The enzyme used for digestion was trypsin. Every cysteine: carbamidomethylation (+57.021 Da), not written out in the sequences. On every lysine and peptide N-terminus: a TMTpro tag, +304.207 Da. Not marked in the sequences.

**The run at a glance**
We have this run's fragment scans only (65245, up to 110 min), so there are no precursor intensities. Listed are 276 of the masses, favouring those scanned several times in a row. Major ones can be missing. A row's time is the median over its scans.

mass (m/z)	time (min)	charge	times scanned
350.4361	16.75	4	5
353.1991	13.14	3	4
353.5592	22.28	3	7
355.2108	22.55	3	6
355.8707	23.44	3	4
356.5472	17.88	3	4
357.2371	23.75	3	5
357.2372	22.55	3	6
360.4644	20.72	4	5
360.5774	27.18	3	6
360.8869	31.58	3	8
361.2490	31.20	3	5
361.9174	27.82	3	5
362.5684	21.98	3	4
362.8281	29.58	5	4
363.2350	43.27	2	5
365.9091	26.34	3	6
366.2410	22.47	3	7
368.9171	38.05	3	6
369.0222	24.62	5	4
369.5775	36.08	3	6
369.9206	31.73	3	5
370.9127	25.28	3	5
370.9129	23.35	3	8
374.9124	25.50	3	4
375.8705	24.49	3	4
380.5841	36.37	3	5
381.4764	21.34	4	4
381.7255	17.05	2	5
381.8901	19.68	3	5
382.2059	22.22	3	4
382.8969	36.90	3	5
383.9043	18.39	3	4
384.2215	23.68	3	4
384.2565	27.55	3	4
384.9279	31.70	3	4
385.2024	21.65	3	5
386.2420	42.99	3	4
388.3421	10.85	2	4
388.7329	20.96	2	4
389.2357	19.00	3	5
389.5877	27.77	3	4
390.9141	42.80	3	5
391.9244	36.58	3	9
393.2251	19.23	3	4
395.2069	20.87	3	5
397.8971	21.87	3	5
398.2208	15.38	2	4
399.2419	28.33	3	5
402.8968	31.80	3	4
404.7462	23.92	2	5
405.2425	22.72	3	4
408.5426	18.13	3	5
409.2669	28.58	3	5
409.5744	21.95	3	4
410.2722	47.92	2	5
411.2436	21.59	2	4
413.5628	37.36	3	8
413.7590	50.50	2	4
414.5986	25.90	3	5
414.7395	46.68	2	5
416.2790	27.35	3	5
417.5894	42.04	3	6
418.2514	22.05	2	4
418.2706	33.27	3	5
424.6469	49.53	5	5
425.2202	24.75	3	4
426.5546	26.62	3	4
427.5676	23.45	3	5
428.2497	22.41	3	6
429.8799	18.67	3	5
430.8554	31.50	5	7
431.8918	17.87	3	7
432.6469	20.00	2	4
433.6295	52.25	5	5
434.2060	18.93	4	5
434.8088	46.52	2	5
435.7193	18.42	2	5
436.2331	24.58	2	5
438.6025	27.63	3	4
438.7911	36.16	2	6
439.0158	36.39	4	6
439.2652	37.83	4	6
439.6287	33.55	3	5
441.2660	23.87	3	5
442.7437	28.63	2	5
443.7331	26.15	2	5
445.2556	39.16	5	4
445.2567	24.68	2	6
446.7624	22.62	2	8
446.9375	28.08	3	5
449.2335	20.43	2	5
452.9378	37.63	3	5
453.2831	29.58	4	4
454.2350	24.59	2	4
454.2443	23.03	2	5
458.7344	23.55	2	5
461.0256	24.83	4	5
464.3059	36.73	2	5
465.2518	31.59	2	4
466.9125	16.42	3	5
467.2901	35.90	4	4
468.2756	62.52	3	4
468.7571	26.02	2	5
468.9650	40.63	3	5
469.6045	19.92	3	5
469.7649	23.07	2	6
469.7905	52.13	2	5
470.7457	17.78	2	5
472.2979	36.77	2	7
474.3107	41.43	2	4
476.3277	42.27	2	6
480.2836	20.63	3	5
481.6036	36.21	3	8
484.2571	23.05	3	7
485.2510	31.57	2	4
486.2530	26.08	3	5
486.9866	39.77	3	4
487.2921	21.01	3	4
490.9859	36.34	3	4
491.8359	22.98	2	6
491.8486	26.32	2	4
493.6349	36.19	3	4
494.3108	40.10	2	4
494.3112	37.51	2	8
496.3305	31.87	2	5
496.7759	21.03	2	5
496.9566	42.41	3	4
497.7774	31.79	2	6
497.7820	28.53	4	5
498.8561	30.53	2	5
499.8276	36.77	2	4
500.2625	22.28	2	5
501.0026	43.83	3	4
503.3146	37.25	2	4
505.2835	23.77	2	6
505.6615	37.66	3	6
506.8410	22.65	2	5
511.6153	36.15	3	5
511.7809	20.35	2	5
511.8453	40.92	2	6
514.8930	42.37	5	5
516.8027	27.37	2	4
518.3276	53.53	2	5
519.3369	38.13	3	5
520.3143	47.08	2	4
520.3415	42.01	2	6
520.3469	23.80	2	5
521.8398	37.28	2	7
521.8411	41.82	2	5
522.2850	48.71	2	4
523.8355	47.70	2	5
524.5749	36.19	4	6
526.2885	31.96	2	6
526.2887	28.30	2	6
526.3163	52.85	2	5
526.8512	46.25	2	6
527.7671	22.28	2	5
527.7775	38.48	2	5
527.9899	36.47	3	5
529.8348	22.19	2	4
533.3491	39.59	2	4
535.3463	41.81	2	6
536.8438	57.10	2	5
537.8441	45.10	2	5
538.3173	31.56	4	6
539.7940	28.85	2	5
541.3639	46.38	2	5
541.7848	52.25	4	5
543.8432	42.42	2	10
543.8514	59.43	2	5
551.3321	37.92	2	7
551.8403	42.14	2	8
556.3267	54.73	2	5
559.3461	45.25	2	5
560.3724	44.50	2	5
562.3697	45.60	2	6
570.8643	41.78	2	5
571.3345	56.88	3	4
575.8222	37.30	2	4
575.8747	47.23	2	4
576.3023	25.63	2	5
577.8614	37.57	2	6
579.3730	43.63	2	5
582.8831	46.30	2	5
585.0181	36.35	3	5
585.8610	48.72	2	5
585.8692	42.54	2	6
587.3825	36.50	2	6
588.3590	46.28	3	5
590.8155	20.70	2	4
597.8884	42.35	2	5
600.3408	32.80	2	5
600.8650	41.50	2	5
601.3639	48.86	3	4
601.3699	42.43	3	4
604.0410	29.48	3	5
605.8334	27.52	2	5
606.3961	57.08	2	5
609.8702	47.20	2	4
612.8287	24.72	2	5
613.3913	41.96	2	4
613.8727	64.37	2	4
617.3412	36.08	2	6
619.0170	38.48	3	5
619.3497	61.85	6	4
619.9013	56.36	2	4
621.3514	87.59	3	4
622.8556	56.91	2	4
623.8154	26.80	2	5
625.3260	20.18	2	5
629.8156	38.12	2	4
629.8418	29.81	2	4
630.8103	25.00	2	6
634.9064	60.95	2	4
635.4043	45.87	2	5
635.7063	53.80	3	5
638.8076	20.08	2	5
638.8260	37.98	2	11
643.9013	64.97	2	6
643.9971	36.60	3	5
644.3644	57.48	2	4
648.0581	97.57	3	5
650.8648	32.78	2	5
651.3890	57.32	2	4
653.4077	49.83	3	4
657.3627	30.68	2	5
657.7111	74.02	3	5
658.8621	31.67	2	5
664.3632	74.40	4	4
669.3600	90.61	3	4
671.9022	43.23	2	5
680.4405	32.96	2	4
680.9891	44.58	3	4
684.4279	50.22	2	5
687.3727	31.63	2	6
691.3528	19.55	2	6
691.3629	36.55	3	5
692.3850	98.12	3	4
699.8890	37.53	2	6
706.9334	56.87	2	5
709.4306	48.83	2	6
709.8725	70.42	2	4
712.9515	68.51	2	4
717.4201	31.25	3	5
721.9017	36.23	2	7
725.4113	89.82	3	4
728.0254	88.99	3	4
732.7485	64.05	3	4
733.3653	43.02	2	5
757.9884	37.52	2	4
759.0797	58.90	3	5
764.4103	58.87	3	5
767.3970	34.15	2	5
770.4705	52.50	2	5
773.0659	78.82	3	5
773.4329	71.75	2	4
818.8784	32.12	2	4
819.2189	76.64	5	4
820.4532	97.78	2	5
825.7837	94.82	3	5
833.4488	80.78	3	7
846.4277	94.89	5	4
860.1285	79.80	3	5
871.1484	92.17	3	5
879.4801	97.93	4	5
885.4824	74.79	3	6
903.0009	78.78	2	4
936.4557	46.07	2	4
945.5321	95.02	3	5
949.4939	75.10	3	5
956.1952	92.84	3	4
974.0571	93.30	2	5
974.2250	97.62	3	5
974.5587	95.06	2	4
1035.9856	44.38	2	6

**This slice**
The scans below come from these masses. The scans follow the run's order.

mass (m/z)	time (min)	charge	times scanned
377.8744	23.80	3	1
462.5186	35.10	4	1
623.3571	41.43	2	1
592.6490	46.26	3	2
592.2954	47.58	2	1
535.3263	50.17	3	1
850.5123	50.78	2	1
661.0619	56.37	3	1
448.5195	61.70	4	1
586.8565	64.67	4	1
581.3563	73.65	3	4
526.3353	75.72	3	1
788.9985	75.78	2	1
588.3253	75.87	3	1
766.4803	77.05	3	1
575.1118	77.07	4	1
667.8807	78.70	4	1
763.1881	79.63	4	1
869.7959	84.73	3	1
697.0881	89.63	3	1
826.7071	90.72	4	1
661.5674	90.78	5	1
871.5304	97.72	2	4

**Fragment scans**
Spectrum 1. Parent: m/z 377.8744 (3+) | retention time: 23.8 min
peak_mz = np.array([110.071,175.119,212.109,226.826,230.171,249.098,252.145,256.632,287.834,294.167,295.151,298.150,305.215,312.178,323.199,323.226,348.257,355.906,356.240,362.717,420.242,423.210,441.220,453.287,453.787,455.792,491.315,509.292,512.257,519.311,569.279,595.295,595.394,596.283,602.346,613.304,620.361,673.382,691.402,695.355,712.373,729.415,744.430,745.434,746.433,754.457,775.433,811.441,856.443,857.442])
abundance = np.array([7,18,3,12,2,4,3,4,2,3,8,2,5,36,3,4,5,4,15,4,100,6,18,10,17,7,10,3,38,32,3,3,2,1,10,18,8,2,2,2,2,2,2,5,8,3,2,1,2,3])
Putative IDs:
  DVTAEHR (99%)
What each peak is: immonium H = 110.071, y(1) = 175.119, y(3)-H2O++ = 212.109, y(4)++ = 256.632, y(2)-H2O = 294.167, y(2)-NH3 = 295.151, y(5)-H2O++ = 298.150, tag ion = 305.215, y(2) = 312.178, b(1) = 420.242, y(3)-H2O = 423.210, y(3) = 441.220, a(2) = 491.315, y(4) = 512.257, b(2) = 519.311, y(5)-H2O = 595.295, y(5)-NH3 = 596.283, b(3)-H2O = 602.346, y(5) = 613.304, b(3) = 620.361, b(4)-H2O = 673.382, y(6) = 712.373

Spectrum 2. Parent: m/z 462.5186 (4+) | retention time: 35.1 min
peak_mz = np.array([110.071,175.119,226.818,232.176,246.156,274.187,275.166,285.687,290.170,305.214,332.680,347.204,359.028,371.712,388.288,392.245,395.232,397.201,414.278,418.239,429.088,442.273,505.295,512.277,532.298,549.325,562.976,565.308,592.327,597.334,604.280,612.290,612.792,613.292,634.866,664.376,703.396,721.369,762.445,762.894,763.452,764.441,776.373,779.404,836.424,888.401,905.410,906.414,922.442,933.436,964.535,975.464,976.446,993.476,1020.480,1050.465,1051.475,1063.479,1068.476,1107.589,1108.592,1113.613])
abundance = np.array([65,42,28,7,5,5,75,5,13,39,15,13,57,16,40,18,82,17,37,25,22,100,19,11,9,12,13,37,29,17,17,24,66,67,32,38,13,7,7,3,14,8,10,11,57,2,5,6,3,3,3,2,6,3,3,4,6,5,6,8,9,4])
Putative IDs:
  HHKGDVFATAR (99%)
What each peak is: immonium H = 110.071, y(1) = 175.119, y(2) = 246.156, b(2)++ = 290.170, tag ion = 305.214, y(3) = 347.204, b(5)+++ = 395.232, a(1) = 414.278, y(4) = 418.239, b(1) = 442.273, y(5) = 565.308, y(9)++ = 634.866, y(6) = 664.376, y(10)++ = 703.396, y(7) = 779.404, y(8) = 836.424
Probably mixed in: SAEEDAFRR (3+, m/z 462.24): y(4) = 549.325, b(3) = 592.327, b(4) = 721.369, y(7) = 922.442, y(8) = 993.476

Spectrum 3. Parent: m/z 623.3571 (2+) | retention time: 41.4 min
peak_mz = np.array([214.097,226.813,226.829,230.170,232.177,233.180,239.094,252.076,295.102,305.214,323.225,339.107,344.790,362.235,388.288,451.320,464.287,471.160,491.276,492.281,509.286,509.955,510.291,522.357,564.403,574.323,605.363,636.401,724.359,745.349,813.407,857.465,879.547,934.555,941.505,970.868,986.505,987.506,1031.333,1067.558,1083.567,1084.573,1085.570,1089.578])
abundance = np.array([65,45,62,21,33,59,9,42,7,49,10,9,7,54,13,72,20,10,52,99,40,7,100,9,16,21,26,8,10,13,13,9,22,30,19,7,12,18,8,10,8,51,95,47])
Putative IDs: no reliable match

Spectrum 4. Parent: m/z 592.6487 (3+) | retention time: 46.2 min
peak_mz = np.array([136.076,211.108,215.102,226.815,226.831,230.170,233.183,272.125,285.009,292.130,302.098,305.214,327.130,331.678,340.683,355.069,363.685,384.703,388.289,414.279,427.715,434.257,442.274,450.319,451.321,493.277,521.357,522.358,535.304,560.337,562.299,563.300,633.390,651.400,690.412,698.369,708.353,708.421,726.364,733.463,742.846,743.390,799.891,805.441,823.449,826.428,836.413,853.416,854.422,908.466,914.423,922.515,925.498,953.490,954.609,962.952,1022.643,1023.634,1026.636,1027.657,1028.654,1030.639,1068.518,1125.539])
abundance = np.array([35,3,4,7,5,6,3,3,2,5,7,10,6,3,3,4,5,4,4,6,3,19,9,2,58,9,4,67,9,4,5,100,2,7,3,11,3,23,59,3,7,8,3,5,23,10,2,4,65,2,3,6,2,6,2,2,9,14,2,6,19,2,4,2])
Putative IDs:
  EEYQVDGEAK (99%)
What each peak is: immonium Y = 136.076, int VD = 215.102, int VDG = 272.125, int YQ = 292.130, int DGE = 302.098, tag ion = 305.214, b(1) = 434.257, y(1) = 451.321, y(2) = 522.358, a(2) = 535.304, b(2) = 563.300, y(3)-H2O = 633.390, y(3) = 651.400, y(4)-H2O = 690.412, a(3) = 698.369, b(3)-H2O = 708.353, y(4) = 708.421, b(3) = 726.364, y(5)-H2O = 805.441, y(5) = 823.449, a(4) = 826.428, b(4)-H2O = 836.413, b(4) = 854.422, y(6) = 922.515, a(5) = 925.498, b(5) = 953.490, b(6) = 1068.518, b(7) = 1125.539

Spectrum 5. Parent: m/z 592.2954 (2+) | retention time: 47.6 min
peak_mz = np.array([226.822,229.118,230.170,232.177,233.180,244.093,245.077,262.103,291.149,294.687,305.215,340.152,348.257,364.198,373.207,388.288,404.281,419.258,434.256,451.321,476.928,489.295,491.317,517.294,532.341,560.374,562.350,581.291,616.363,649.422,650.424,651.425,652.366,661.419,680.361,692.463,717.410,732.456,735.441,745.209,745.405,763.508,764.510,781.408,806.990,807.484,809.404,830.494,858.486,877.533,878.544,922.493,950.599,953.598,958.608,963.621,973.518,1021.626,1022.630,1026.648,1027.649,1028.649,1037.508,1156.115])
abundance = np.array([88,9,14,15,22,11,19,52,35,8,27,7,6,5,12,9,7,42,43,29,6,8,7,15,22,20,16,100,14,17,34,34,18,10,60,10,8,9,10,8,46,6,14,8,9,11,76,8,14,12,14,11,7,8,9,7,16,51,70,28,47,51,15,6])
Putative IDs:
  EM[Oxidation]VELDQ (99%)
What each peak is: y(2)-H2O = 244.093, y(2)-NH3 = 245.077, y(2) = 262.103, tag ion = 305.215, b(1) = 434.256, b(2)-CH4SO = 517.294, b(2) = 581.291, b(3)-CH4SO = 616.363, a(3) = 652.366, b(3) = 680.361, b(4)-CH4SO = 745.405, a(4) = 781.408, b(4) = 809.404, b(5)-CH4SO = 858.486, b(5) = 922.493, b(6)-CH4SO = 973.518, b(6) = 1037.508

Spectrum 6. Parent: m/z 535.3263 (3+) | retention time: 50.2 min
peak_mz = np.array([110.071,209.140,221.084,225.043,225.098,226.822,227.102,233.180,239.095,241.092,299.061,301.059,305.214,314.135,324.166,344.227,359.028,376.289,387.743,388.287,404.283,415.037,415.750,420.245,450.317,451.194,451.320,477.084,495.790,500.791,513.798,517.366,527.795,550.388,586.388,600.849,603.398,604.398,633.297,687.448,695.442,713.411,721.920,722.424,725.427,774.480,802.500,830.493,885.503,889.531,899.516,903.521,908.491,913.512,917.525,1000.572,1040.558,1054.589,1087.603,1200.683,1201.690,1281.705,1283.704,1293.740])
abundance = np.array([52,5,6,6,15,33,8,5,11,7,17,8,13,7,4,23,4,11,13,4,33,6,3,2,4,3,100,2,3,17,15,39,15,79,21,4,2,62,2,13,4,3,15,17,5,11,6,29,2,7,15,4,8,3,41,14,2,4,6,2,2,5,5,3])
Putative IDs:
  VLSPESHVK (99%)
What each peak is: immonium H = 110.071, int SH = 225.098, int PE = 227.102, tag ion = 305.214, int SPE = 314.135, int SHV = 324.166, y(3)++ = 344.227, a(1) = 376.289, y(4)++ = 387.743, b(1) = 404.283, int PESH = 451.194, y(1) = 451.320, y(6)++ = 500.791, b(2) = 517.366, b(7)++ = 527.795, y(2) = 550.388, b(3)-H2O = 586.388, y(8)++ = 600.849, b(3) = 604.398, y(3) = 687.448, y(4) = 774.480, a(5) = 802.500, b(5) = 830.493, y(5)-H2O = 885.503, a(6) = 889.531, b(6)-H2O = 899.516, y(5) = 903.521, b(6) = 917.525, y(6) = 1000.572, b(7) = 1054.589, y(7) = 1087.603, y(8) = 1200.683, y(8) isotope = 1201.690

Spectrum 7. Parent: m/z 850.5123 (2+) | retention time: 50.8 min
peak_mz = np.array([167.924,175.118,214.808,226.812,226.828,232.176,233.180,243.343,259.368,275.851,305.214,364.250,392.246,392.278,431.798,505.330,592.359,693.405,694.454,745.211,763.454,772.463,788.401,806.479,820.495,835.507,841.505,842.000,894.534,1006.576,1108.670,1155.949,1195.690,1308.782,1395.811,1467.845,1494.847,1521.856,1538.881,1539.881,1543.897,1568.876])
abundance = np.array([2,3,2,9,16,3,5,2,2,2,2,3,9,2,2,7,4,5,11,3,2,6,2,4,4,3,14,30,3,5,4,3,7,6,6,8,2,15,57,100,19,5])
Putative IDs:
  SISTIAESKR (99%)
What each peak is: y(1) = 175.118, tag ion = 305.214, a(1) = 364.250, b(1) = 392.246, b(2) = 505.330, b(3) = 592.359, b(4) = 693.405, y(3) = 694.454, b(9)++ = 763.454, b(5) = 806.479, prec-H2O++ = 841.505, prec-NH3++ = 842.000, y(5) = 894.534, b(7) = 1006.576, y(7) = 1108.670, y(8) = 1195.690, y(9) = 1308.782

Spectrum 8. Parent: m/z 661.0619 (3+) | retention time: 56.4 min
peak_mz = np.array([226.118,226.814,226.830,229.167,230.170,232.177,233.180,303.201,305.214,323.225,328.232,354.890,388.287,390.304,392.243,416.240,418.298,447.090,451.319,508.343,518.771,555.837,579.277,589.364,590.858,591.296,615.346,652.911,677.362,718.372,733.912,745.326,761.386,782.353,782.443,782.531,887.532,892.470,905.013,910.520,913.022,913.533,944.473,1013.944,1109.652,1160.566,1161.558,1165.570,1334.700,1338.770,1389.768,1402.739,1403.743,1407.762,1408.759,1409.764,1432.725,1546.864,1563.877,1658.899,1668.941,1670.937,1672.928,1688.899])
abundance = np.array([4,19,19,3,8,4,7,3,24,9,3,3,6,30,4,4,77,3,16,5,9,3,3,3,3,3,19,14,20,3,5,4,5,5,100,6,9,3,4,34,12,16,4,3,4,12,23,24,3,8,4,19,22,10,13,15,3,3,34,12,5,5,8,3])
Putative IDs:
  IPQSAAKPYIER (99%)
What each peak is: tag ion = 305.214, a(1) = 390.304, b(1) = 418.298, y(7)++ = 590.858, b(7)++ = 652.911, y(5) = 677.362, y(10)++ = 733.912, y(11)++ = 782.443, int PQSAAK = 887.532, y(6) = 1109.652, y(9) = 1338.770, y(11)-NH3 = 1546.864, y(11) = 1563.877

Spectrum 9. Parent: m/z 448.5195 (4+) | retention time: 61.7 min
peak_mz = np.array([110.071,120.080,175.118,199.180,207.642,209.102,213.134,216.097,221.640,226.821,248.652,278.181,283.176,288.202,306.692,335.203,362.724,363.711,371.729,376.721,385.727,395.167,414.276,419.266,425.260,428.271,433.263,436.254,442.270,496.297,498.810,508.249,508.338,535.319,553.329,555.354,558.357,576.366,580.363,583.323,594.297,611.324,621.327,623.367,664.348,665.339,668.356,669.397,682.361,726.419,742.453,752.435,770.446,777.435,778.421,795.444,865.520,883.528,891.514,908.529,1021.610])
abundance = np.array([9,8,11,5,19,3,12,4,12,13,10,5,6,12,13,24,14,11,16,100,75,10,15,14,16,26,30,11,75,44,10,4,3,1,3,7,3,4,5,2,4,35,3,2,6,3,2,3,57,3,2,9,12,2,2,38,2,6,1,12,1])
Putative IDs:
  HLGGTIILADAHIR (99%)
What each peak is: immonium H = 110.071, y(1) = 175.118, int AH = 209.102, y(3)++ = 213.134, int GGT = 216.097, b(1)++ = 221.640, y(4)++ = 248.652, b(2)++ = 278.181, y(2) = 288.202, b(3)++ = 306.692, b(4)++ = 335.203, b(5)-H2O++ = 376.721, b(5)++ = 385.727, int ADAH = 395.167, a(1) = 414.276, y(3) = 425.260, b(6)-H2O++ = 433.263, b(1) = 442.270, y(4) = 496.297, b(7)++ = 498.810, b(2) = 555.354, y(5)-NH3 = 594.297, y(5) = 611.324, y(6)-H2O = 664.348, y(6)-NH3 = 665.339, b(4) = 669.397, y(6) = 682.361, a(5) = 742.453, b(12)++ = 752.435, b(5) = 770.446, y(7)-H2O = 777.435, y(7)-NH3 = 778.421, y(7) = 795.444, b(6)-H2O = 865.520, b(6) = 883.528, y(8) = 908.529, y(9) = 1021.610

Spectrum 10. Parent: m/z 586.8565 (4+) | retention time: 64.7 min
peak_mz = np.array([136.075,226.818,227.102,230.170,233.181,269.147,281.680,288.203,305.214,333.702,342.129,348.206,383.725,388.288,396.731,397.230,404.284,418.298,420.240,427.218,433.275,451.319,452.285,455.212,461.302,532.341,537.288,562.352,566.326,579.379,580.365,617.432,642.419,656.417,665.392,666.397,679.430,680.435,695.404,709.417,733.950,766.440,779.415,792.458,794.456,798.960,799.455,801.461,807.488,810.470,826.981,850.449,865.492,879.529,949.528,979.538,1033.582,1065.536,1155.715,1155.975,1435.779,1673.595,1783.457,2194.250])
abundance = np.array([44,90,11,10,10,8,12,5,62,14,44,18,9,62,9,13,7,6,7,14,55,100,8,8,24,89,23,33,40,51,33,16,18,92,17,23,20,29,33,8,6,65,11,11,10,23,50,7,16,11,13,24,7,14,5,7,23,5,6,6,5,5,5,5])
Putative IDs:
  QVYALKPEDIQK (99%)
What each peak is: immonium Y = 136.075, int PE = 227.102, y(2)-NH3++ = 281.680, tag ion = 305.214, int PED = 342.129, b(1) = 433.275, y(1) = 451.319, int PEDI = 455.212, b(2) = 532.341, y(2)-NH3 = 562.352, y(2) = 579.379, int ALK = 617.432, b(6)++ = 656.417, b(3) = 695.404, b(4) = 766.440, y(4) = 807.488, b(9)++ = 826.981, b(5) = 879.529, y(6) = 1033.582
Probably mixed in: GVTFTVAIEPQHR (3+, m/z 587.00): b(2) = 461.302, y(4) = 537.288, b(4) = 709.417, y(6) = 779.415, b(5) = 810.470, y(7) = 850.449

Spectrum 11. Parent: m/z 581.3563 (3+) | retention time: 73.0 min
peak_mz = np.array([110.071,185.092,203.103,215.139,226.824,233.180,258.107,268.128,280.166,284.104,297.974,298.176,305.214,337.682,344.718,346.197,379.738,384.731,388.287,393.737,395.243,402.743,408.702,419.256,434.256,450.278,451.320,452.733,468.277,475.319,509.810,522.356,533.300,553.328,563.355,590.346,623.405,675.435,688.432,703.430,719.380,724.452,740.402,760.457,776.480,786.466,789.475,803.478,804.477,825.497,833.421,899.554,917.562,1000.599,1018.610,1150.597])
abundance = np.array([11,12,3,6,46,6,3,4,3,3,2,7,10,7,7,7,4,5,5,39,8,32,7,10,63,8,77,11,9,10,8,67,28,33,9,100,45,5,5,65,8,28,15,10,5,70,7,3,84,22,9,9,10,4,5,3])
Putative IDs:
  GLDITITTTAK (99%)
What each peak is: int TT-H2O = 185.092, int TT = 203.103, int IT = 215.139, tag ion = 305.214, y(1) = 451.320, b(2) = 475.319, y(2) = 522.356, b(3) = 590.346, y(3) = 623.405, a(4) = 675.435, b(4) = 703.430, y(4) = 724.452, a(5) = 776.480, b(5)-H2O = 786.466, b(5) = 804.477, y(5) = 825.497, b(6)-H2O = 899.554, b(6) = 917.562, b(7)-H2O = 1000.599, b(7) = 1018.610

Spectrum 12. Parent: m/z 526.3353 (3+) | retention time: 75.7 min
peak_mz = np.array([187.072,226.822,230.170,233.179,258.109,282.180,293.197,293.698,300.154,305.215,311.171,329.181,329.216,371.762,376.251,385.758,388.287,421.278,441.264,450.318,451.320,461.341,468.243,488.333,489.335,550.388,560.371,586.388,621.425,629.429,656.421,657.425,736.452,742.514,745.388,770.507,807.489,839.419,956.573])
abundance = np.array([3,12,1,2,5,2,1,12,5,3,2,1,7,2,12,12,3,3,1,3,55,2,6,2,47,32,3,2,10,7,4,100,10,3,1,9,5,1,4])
Putative IDs:
  ALPAIADAVK (99%)
What each peak is: int AD = 187.072, int ADA = 258.109, int LPA = 282.180, int IAD = 300.154, tag ion = 305.215, b(1) = 376.251, y(1) = 451.320, a(2) = 461.341, int PAIAD = 468.243, b(2) = 489.335, y(2) = 550.388, b(3) = 586.388, y(3) = 621.425, a(4) = 629.429, b(4) = 657.425, y(4) = 736.452, a(5) = 742.514, b(5) = 770.507, y(5) = 807.489, b(7) = 956.573

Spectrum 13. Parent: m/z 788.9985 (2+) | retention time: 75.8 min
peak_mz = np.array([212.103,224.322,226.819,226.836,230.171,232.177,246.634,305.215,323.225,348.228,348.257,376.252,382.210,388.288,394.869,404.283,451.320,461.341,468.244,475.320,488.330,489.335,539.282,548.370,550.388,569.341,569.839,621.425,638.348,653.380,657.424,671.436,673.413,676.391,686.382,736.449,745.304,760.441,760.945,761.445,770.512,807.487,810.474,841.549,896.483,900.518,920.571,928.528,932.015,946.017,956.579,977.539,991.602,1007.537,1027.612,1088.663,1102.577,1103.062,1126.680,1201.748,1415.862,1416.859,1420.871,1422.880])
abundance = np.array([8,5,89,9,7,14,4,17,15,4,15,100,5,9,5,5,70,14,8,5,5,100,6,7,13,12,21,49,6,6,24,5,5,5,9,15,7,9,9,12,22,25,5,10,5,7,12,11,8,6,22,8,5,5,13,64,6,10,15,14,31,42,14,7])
The same neutral mass as scan 12, at another charge and at about the same time. The peaks in common include scan 12's b(4), b(5), b(7), y(1), y(2), y(3), y(4) and y(5).
Putative IDs:
  ALPAIADAVK (99%)
What each peak is: tag ion = 305.215, a(1) = 348.257, b(1) = 376.252, y(1) = 451.320, a(2) = 461.341, int PAIAD = 468.244, b(2) = 489.335, int PAIADA = 539.282, y(2) = 550.388, y(3) = 621.425, b(4) = 657.424, y(4) = 736.449, b(5) = 770.512, y(5) = 807.487, b(6) = 841.549, y(6) = 920.571, b(7) = 956.579, y(7) = 991.602, b(8) = 1027.612, y(8) = 1088.663, b(9) = 1126.680, y(9) = 1201.748

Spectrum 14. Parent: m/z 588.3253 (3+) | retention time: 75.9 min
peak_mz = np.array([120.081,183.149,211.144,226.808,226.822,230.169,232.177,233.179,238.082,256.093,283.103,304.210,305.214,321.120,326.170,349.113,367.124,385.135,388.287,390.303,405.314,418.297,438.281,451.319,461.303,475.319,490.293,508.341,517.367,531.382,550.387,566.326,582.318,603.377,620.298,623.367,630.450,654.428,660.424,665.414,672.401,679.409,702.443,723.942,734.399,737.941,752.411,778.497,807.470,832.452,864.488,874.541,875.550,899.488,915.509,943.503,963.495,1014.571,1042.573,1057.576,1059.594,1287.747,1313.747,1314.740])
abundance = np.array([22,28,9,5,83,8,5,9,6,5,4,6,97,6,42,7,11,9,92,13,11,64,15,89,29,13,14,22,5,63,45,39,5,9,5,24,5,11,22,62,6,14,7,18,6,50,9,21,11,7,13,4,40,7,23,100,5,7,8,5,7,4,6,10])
Putative IDs:
  FNLQGFEDGK (99%)
What each peak is: immonium F = 120.081, tag ion = 305.214, y(1) = 451.319, y(2) = 508.341, b(2) = 566.326, prec-H2O+++ = 582.318, y(3) = 623.367, b(3) = 679.409, y(4)-H2O = 734.399, y(4) = 752.411, b(4) = 807.470, b(5) = 864.488

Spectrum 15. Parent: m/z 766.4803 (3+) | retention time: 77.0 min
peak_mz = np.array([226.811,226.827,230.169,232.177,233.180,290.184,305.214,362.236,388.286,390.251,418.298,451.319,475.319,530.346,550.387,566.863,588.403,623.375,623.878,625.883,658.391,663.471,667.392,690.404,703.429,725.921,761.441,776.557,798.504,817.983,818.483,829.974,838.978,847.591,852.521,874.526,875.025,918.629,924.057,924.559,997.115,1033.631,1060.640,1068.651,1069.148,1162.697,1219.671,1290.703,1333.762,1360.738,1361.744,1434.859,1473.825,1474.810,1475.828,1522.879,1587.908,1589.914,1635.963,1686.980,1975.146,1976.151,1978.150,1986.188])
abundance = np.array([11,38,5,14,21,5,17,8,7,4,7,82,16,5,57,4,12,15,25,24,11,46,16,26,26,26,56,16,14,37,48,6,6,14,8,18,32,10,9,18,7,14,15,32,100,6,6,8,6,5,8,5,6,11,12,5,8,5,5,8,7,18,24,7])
Putative IDs:
  GLIDKDEAAILVK (99%)
What each peak is: tag ion = 305.214, b(1) = 362.236, y(1) = 451.319, b(2) = 475.319, y(2) = 550.387, b(3) = 588.403, b(6)++ = 625.883, y(3) = 663.471, b(7)++ = 690.404, b(4) = 703.429, b(8)++ = 725.921, b(9)++ = 761.441, y(4) = 776.557, b(10)++ = 817.983, b(10)++ isotope = 818.483, y(5) = 847.591, b(11)++ = 874.526, b(11)++ isotope = 875.025, y(6) = 918.629, b(12)++ = 924.057, b(12)++ isotope = 924.559, y(8) = 1162.697

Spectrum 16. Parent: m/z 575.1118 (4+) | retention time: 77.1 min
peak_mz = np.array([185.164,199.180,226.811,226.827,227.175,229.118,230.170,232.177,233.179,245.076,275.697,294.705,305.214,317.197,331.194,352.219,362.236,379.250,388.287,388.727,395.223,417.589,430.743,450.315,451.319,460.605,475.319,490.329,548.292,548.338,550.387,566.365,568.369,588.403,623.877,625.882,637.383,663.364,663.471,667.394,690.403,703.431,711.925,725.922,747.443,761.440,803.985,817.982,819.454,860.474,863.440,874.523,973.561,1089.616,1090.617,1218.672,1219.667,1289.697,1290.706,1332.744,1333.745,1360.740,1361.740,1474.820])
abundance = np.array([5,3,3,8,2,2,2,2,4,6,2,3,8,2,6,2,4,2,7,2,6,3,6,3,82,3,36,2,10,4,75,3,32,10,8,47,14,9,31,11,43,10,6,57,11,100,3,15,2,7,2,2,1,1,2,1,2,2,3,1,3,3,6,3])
The same neutral mass as scan 15, at another charge and at about the same time. The peaks in common include scan 15's b(7)++, b(8)++, b(9)++, b(10)++, b(11)++, y(1), y(2) and y(3).
Putative IDs:
  GLIDKDEAAILVK (99%)
What each peak is: int LI-CO = 199.180, int LI = 227.175, int ID = 229.118, int DE = 245.076, y(2)++ = 275.697, tag ion = 305.214, b(1) = 362.236, y(1) = 451.319, b(2) = 475.319, int DK = 548.338, y(2) = 550.387, b(5)++ = 568.369, b(3) = 588.403, b(6)++ = 625.882, int DKD = 663.364, y(3) = 663.471, b(7)++ = 690.403, b(4) = 703.431, b(8)++ = 725.922, b(9)++ = 761.440, b(10)++ = 817.982, b(11)++ = 874.523

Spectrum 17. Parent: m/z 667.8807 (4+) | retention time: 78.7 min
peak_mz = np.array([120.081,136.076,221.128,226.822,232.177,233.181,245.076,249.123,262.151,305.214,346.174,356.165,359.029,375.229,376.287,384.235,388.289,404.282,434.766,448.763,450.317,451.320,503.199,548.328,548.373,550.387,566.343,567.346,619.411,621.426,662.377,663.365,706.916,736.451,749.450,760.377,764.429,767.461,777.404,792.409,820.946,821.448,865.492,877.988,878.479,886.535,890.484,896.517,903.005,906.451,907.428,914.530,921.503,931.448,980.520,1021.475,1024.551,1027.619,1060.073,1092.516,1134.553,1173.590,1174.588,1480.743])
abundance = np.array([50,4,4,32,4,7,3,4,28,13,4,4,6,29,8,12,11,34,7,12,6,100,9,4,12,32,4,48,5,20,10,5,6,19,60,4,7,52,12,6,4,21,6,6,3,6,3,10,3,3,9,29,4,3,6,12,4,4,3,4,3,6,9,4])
Putative IDs:
  VYVTFLNDKDEDAVK (99%)
What each peak is: immonium F = 120.081, immonium Y = 136.076, int TF-CO = 221.128, int DE = 245.076, int TF = 249.123, tag ion = 305.214, a(1) = 376.287, b(1) = 404.282, y(1) = 451.320, y(2) = 550.387, b(2) = 567.346, y(3) = 621.426, int NDK = 662.377, int DKD = 663.365, y(7)++ = 706.916, y(4) = 736.451, b(4)-H2O = 749.450, y(8)++ = 764.429, b(4) = 767.461, int NDKD = 777.404, int DKDE = 792.409, y(9)++ = 821.448, y(5) = 865.492, y(10)++ = 877.988, a(5) = 886.535, b(5)-H2O = 896.517, b(5) = 914.530, y(6) = 980.520, b(12)++ = 1024.551, b(6) = 1027.619, b(13)++ = 1060.073

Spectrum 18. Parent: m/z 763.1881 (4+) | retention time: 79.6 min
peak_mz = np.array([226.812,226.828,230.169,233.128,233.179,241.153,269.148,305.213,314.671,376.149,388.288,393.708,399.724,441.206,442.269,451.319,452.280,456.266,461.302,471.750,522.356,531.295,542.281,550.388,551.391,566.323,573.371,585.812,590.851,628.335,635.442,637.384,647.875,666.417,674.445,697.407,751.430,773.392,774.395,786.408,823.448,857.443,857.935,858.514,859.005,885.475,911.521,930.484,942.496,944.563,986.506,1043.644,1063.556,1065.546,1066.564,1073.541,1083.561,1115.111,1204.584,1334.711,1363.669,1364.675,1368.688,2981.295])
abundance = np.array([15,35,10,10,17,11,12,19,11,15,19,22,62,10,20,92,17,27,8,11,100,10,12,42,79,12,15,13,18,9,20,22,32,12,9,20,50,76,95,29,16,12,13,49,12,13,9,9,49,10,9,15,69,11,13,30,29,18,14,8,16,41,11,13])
Putative IDs:
  HGEIGLMQIKPDTAEWIAK (99%)
What each peak is: tag ion = 305.213, b(3)++ = 314.671, b(5)++ = 399.724, b(1) = 442.269, y(1) = 451.319, b(6)++ = 456.266, y(2) = 522.356, b(8)++ = 585.812, b(3) = 628.335, y(3) = 635.442, int QIK = 674.445, y(14)+++ = 751.430, b(10)++ = 858.514, b(6) = 911.521, b(15)++ = 1115.111, y(9) = 1334.711
Probably mixed in: FNYGVGMMPYDADAK (3+, m/z 763.05): b(2) = 566.323, y(3) = 637.384, b(4) = 786.408, y(5) = 823.448, b(5) = 885.475, b(6) = 942.496, y(6) = 986.506, b(7) = 1073.541, y(7) = 1083.561, b(8) = 1204.584

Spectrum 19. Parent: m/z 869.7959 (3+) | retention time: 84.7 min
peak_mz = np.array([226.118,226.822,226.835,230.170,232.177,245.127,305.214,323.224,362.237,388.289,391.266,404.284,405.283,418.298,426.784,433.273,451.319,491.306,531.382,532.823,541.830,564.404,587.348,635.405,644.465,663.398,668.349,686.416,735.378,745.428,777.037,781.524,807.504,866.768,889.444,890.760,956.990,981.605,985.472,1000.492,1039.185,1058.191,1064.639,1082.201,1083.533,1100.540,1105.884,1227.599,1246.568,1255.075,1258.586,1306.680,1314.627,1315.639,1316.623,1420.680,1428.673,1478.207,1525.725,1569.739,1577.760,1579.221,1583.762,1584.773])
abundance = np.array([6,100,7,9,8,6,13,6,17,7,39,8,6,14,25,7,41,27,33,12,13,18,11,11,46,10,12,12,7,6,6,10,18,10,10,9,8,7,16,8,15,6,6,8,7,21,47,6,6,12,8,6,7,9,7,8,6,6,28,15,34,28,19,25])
Putative IDs:
  LLIHAETPNSLESYFQEVGR (99%)
What each peak is: tag ion = 305.214, b(4)++ = 391.266, b(1) = 418.298, b(5)++ = 426.784, b(6)++ = 491.306, b(2) = 531.382, b(7)-H2O++ = 532.823, b(7)++ = 541.830, b(3) = 644.465, y(6) = 735.378, b(4) = 781.524, b(6) = 981.605, y(8) = 985.472, b(7)-H2O = 1064.639, y(10) = 1227.599, y(11) = 1314.627, y(11) isotope = 1315.639, y(12) = 1428.673, y(13) = 1525.725

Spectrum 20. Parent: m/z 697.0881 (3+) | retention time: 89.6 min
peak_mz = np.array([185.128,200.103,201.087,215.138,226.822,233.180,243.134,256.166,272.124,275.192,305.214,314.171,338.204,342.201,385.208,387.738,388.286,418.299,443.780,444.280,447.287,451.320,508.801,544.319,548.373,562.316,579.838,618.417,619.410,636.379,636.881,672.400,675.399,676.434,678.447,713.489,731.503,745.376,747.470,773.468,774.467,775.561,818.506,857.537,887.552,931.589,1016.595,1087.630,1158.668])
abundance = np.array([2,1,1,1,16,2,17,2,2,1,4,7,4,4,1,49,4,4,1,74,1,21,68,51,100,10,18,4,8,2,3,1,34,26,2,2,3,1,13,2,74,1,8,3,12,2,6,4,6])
Putative IDs:
  AADIVLQ[Deamidated]AAIAAGAPK (99%)
What each peak is: int AI = 185.128, int AAG = 200.103, int Q[Deamidated]A = 201.087, int LQ[Deamidated]-CO = 215.138, int LQ[Deamidated] = 243.134, int AAI = 256.166, int Q[Deamidated]AA = 272.124, tag ion = 305.214, int LQ[Deamidated]A = 314.171, int VLQ[Deamidated] = 342.201, int LQ[Deamidated]AA = 385.208, b(2) = 447.287, y(1) = 451.320, y(2) = 548.373, b(3) = 562.316, y(3) = 619.410, b(4) = 675.399, y(4) = 676.434, y(5) = 747.470, b(5) = 774.467, y(6) = 818.506, b(6) = 887.552, y(7) = 931.589, b(7) = 1016.595, b(8) = 1087.630, b(9) = 1158.668

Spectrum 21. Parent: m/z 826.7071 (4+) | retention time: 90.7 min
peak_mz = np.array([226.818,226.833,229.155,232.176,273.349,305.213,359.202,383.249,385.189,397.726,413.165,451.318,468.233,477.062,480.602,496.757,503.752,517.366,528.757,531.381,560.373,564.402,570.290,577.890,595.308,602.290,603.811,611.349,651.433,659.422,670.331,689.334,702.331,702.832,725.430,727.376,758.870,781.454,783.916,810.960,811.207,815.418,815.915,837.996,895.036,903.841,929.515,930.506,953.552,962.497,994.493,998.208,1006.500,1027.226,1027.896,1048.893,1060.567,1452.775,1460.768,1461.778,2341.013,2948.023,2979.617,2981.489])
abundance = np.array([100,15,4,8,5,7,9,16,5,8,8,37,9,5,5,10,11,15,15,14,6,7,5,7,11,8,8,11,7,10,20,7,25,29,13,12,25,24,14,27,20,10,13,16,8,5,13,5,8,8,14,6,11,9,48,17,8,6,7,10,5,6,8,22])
Putative IDs:
  RGFEM[Oxidation]DFAELLLEDYKASLK (99%)
What each peak is: tag ion = 305.213, b(4)++ = 397.726, y(1) = 451.318, b(6)++ = 528.757, y(2) = 564.402, y(5)++ = 577.890, b(7)++ = 602.290, y(3) = 651.433, y(6)++ = 659.422, b(9)++ = 702.331, b(9)++ isotope = 702.832, b(10)++ = 758.870, y(8)++ = 781.454, b(11)++ = 815.418, b(11)++ isotope = 815.915, y(9)++ = 837.996

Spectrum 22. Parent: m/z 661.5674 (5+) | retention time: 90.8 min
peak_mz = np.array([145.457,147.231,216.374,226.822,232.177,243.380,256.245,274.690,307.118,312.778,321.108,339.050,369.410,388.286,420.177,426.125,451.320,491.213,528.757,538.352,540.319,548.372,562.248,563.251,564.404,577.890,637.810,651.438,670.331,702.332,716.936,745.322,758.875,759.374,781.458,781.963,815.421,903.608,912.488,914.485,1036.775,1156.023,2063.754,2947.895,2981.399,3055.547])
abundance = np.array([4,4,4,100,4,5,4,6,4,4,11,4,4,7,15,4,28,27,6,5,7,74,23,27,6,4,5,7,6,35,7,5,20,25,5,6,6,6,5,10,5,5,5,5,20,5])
Same neutral mass as scan 21, in a different charge state and at about the same time. The peaks in common include that scan's b(9)++, b(10)++, b(11)++, y(1), y(2), y(3), y(5)++ and y(8)++.
Putative IDs:
  RGFEM[Oxidation]DFAELLLEDYKASLK (99%)
What each peak is: y(1) = 451.320, b(6)++ = 528.757, y(2) = 564.404, y(5)++ = 577.890, b(8)++ = 637.810, y(3) = 651.438, b(9)++ = 702.332, y(7)++ = 716.936, b(10)++ = 758.875, b(10)++ isotope = 759.374, y(8)++ = 781.458, y(8)++ isotope = 781.963, b(11)++ = 815.421

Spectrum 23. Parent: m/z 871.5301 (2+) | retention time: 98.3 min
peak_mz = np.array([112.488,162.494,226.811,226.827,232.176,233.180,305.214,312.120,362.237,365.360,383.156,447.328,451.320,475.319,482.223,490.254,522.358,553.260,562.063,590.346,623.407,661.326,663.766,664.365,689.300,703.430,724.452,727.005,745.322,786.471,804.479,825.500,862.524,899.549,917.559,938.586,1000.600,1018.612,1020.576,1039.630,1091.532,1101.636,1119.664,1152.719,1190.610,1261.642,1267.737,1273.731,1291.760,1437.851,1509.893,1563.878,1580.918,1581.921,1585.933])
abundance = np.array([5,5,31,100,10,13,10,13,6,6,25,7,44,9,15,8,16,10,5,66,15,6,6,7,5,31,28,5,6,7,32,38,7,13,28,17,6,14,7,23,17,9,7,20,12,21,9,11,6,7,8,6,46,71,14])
Same neutral mass as scan 11, in a different charge state, but 25 min later. Recurring here: scan 11's b(5), b(6), b(7), y(1), y(2), y(3), y(4) and y(5).
Putative IDs:
  GLDITITTTAK (99%)
What each peak is: tag ion = 305.214, b(1) = 362.237, a(2) = 447.328, y(1) = 451.320, b(2) = 475.319, y(2) = 522.358, b(3) = 590.346, y(3) = 623.407, b(4) = 703.430, y(4) = 724.452, b(5)-H2O = 786.471, b(5) = 804.479, y(5) = 825.500, prec-H2O++ = 862.524, b(6)-H2O = 899.549, b(6) = 917.559, y(6) = 938.586, b(7)-H2O = 1000.600, b(7) = 1018.612, y(7) = 1039.630, b(8)-H2O = 1101.636, b(8) = 1119.664, y(8) = 1152.719, y(9) = 1267.737, b(10)-H2O = 1273.731

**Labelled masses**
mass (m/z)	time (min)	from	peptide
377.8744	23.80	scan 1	DVTAEHR
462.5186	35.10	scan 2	HHKGDVFATAR
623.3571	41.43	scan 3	unassigned
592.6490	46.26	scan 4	EEYQVDGEAK
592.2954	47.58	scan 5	EM[Oxidation]VELDQ
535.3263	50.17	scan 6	VLSPESHVK
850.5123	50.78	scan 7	SISTIAESKR
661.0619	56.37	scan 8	IPQSAAKPYIER
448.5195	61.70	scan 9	HLGGTIILADAHIR
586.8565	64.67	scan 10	QVYALKPEDIQK
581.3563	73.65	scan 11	GLDITITTTAK
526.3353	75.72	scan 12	ALPAIADAVK
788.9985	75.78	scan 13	ALPAIADAVK
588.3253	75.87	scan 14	FNLQGFEDGK
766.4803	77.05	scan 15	GLIDKDEAAILVK
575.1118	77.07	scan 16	GLIDKDEAAILVK
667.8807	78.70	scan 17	VYVTFLNDKDEDAVK
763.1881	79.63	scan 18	HGEIGLMQIKPDTAEWIAK
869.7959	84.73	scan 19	LLIHAETPNSLESYFQEVGR
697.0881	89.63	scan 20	AADIVLQ[Deamidated]AAIAAGAPK
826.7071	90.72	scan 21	RGFEM[Oxidation]DFAELLLEDYKASLK
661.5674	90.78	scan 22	RGFEM[Oxidation]DFAELLLEDYKASLK
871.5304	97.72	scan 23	GLDITITTTAK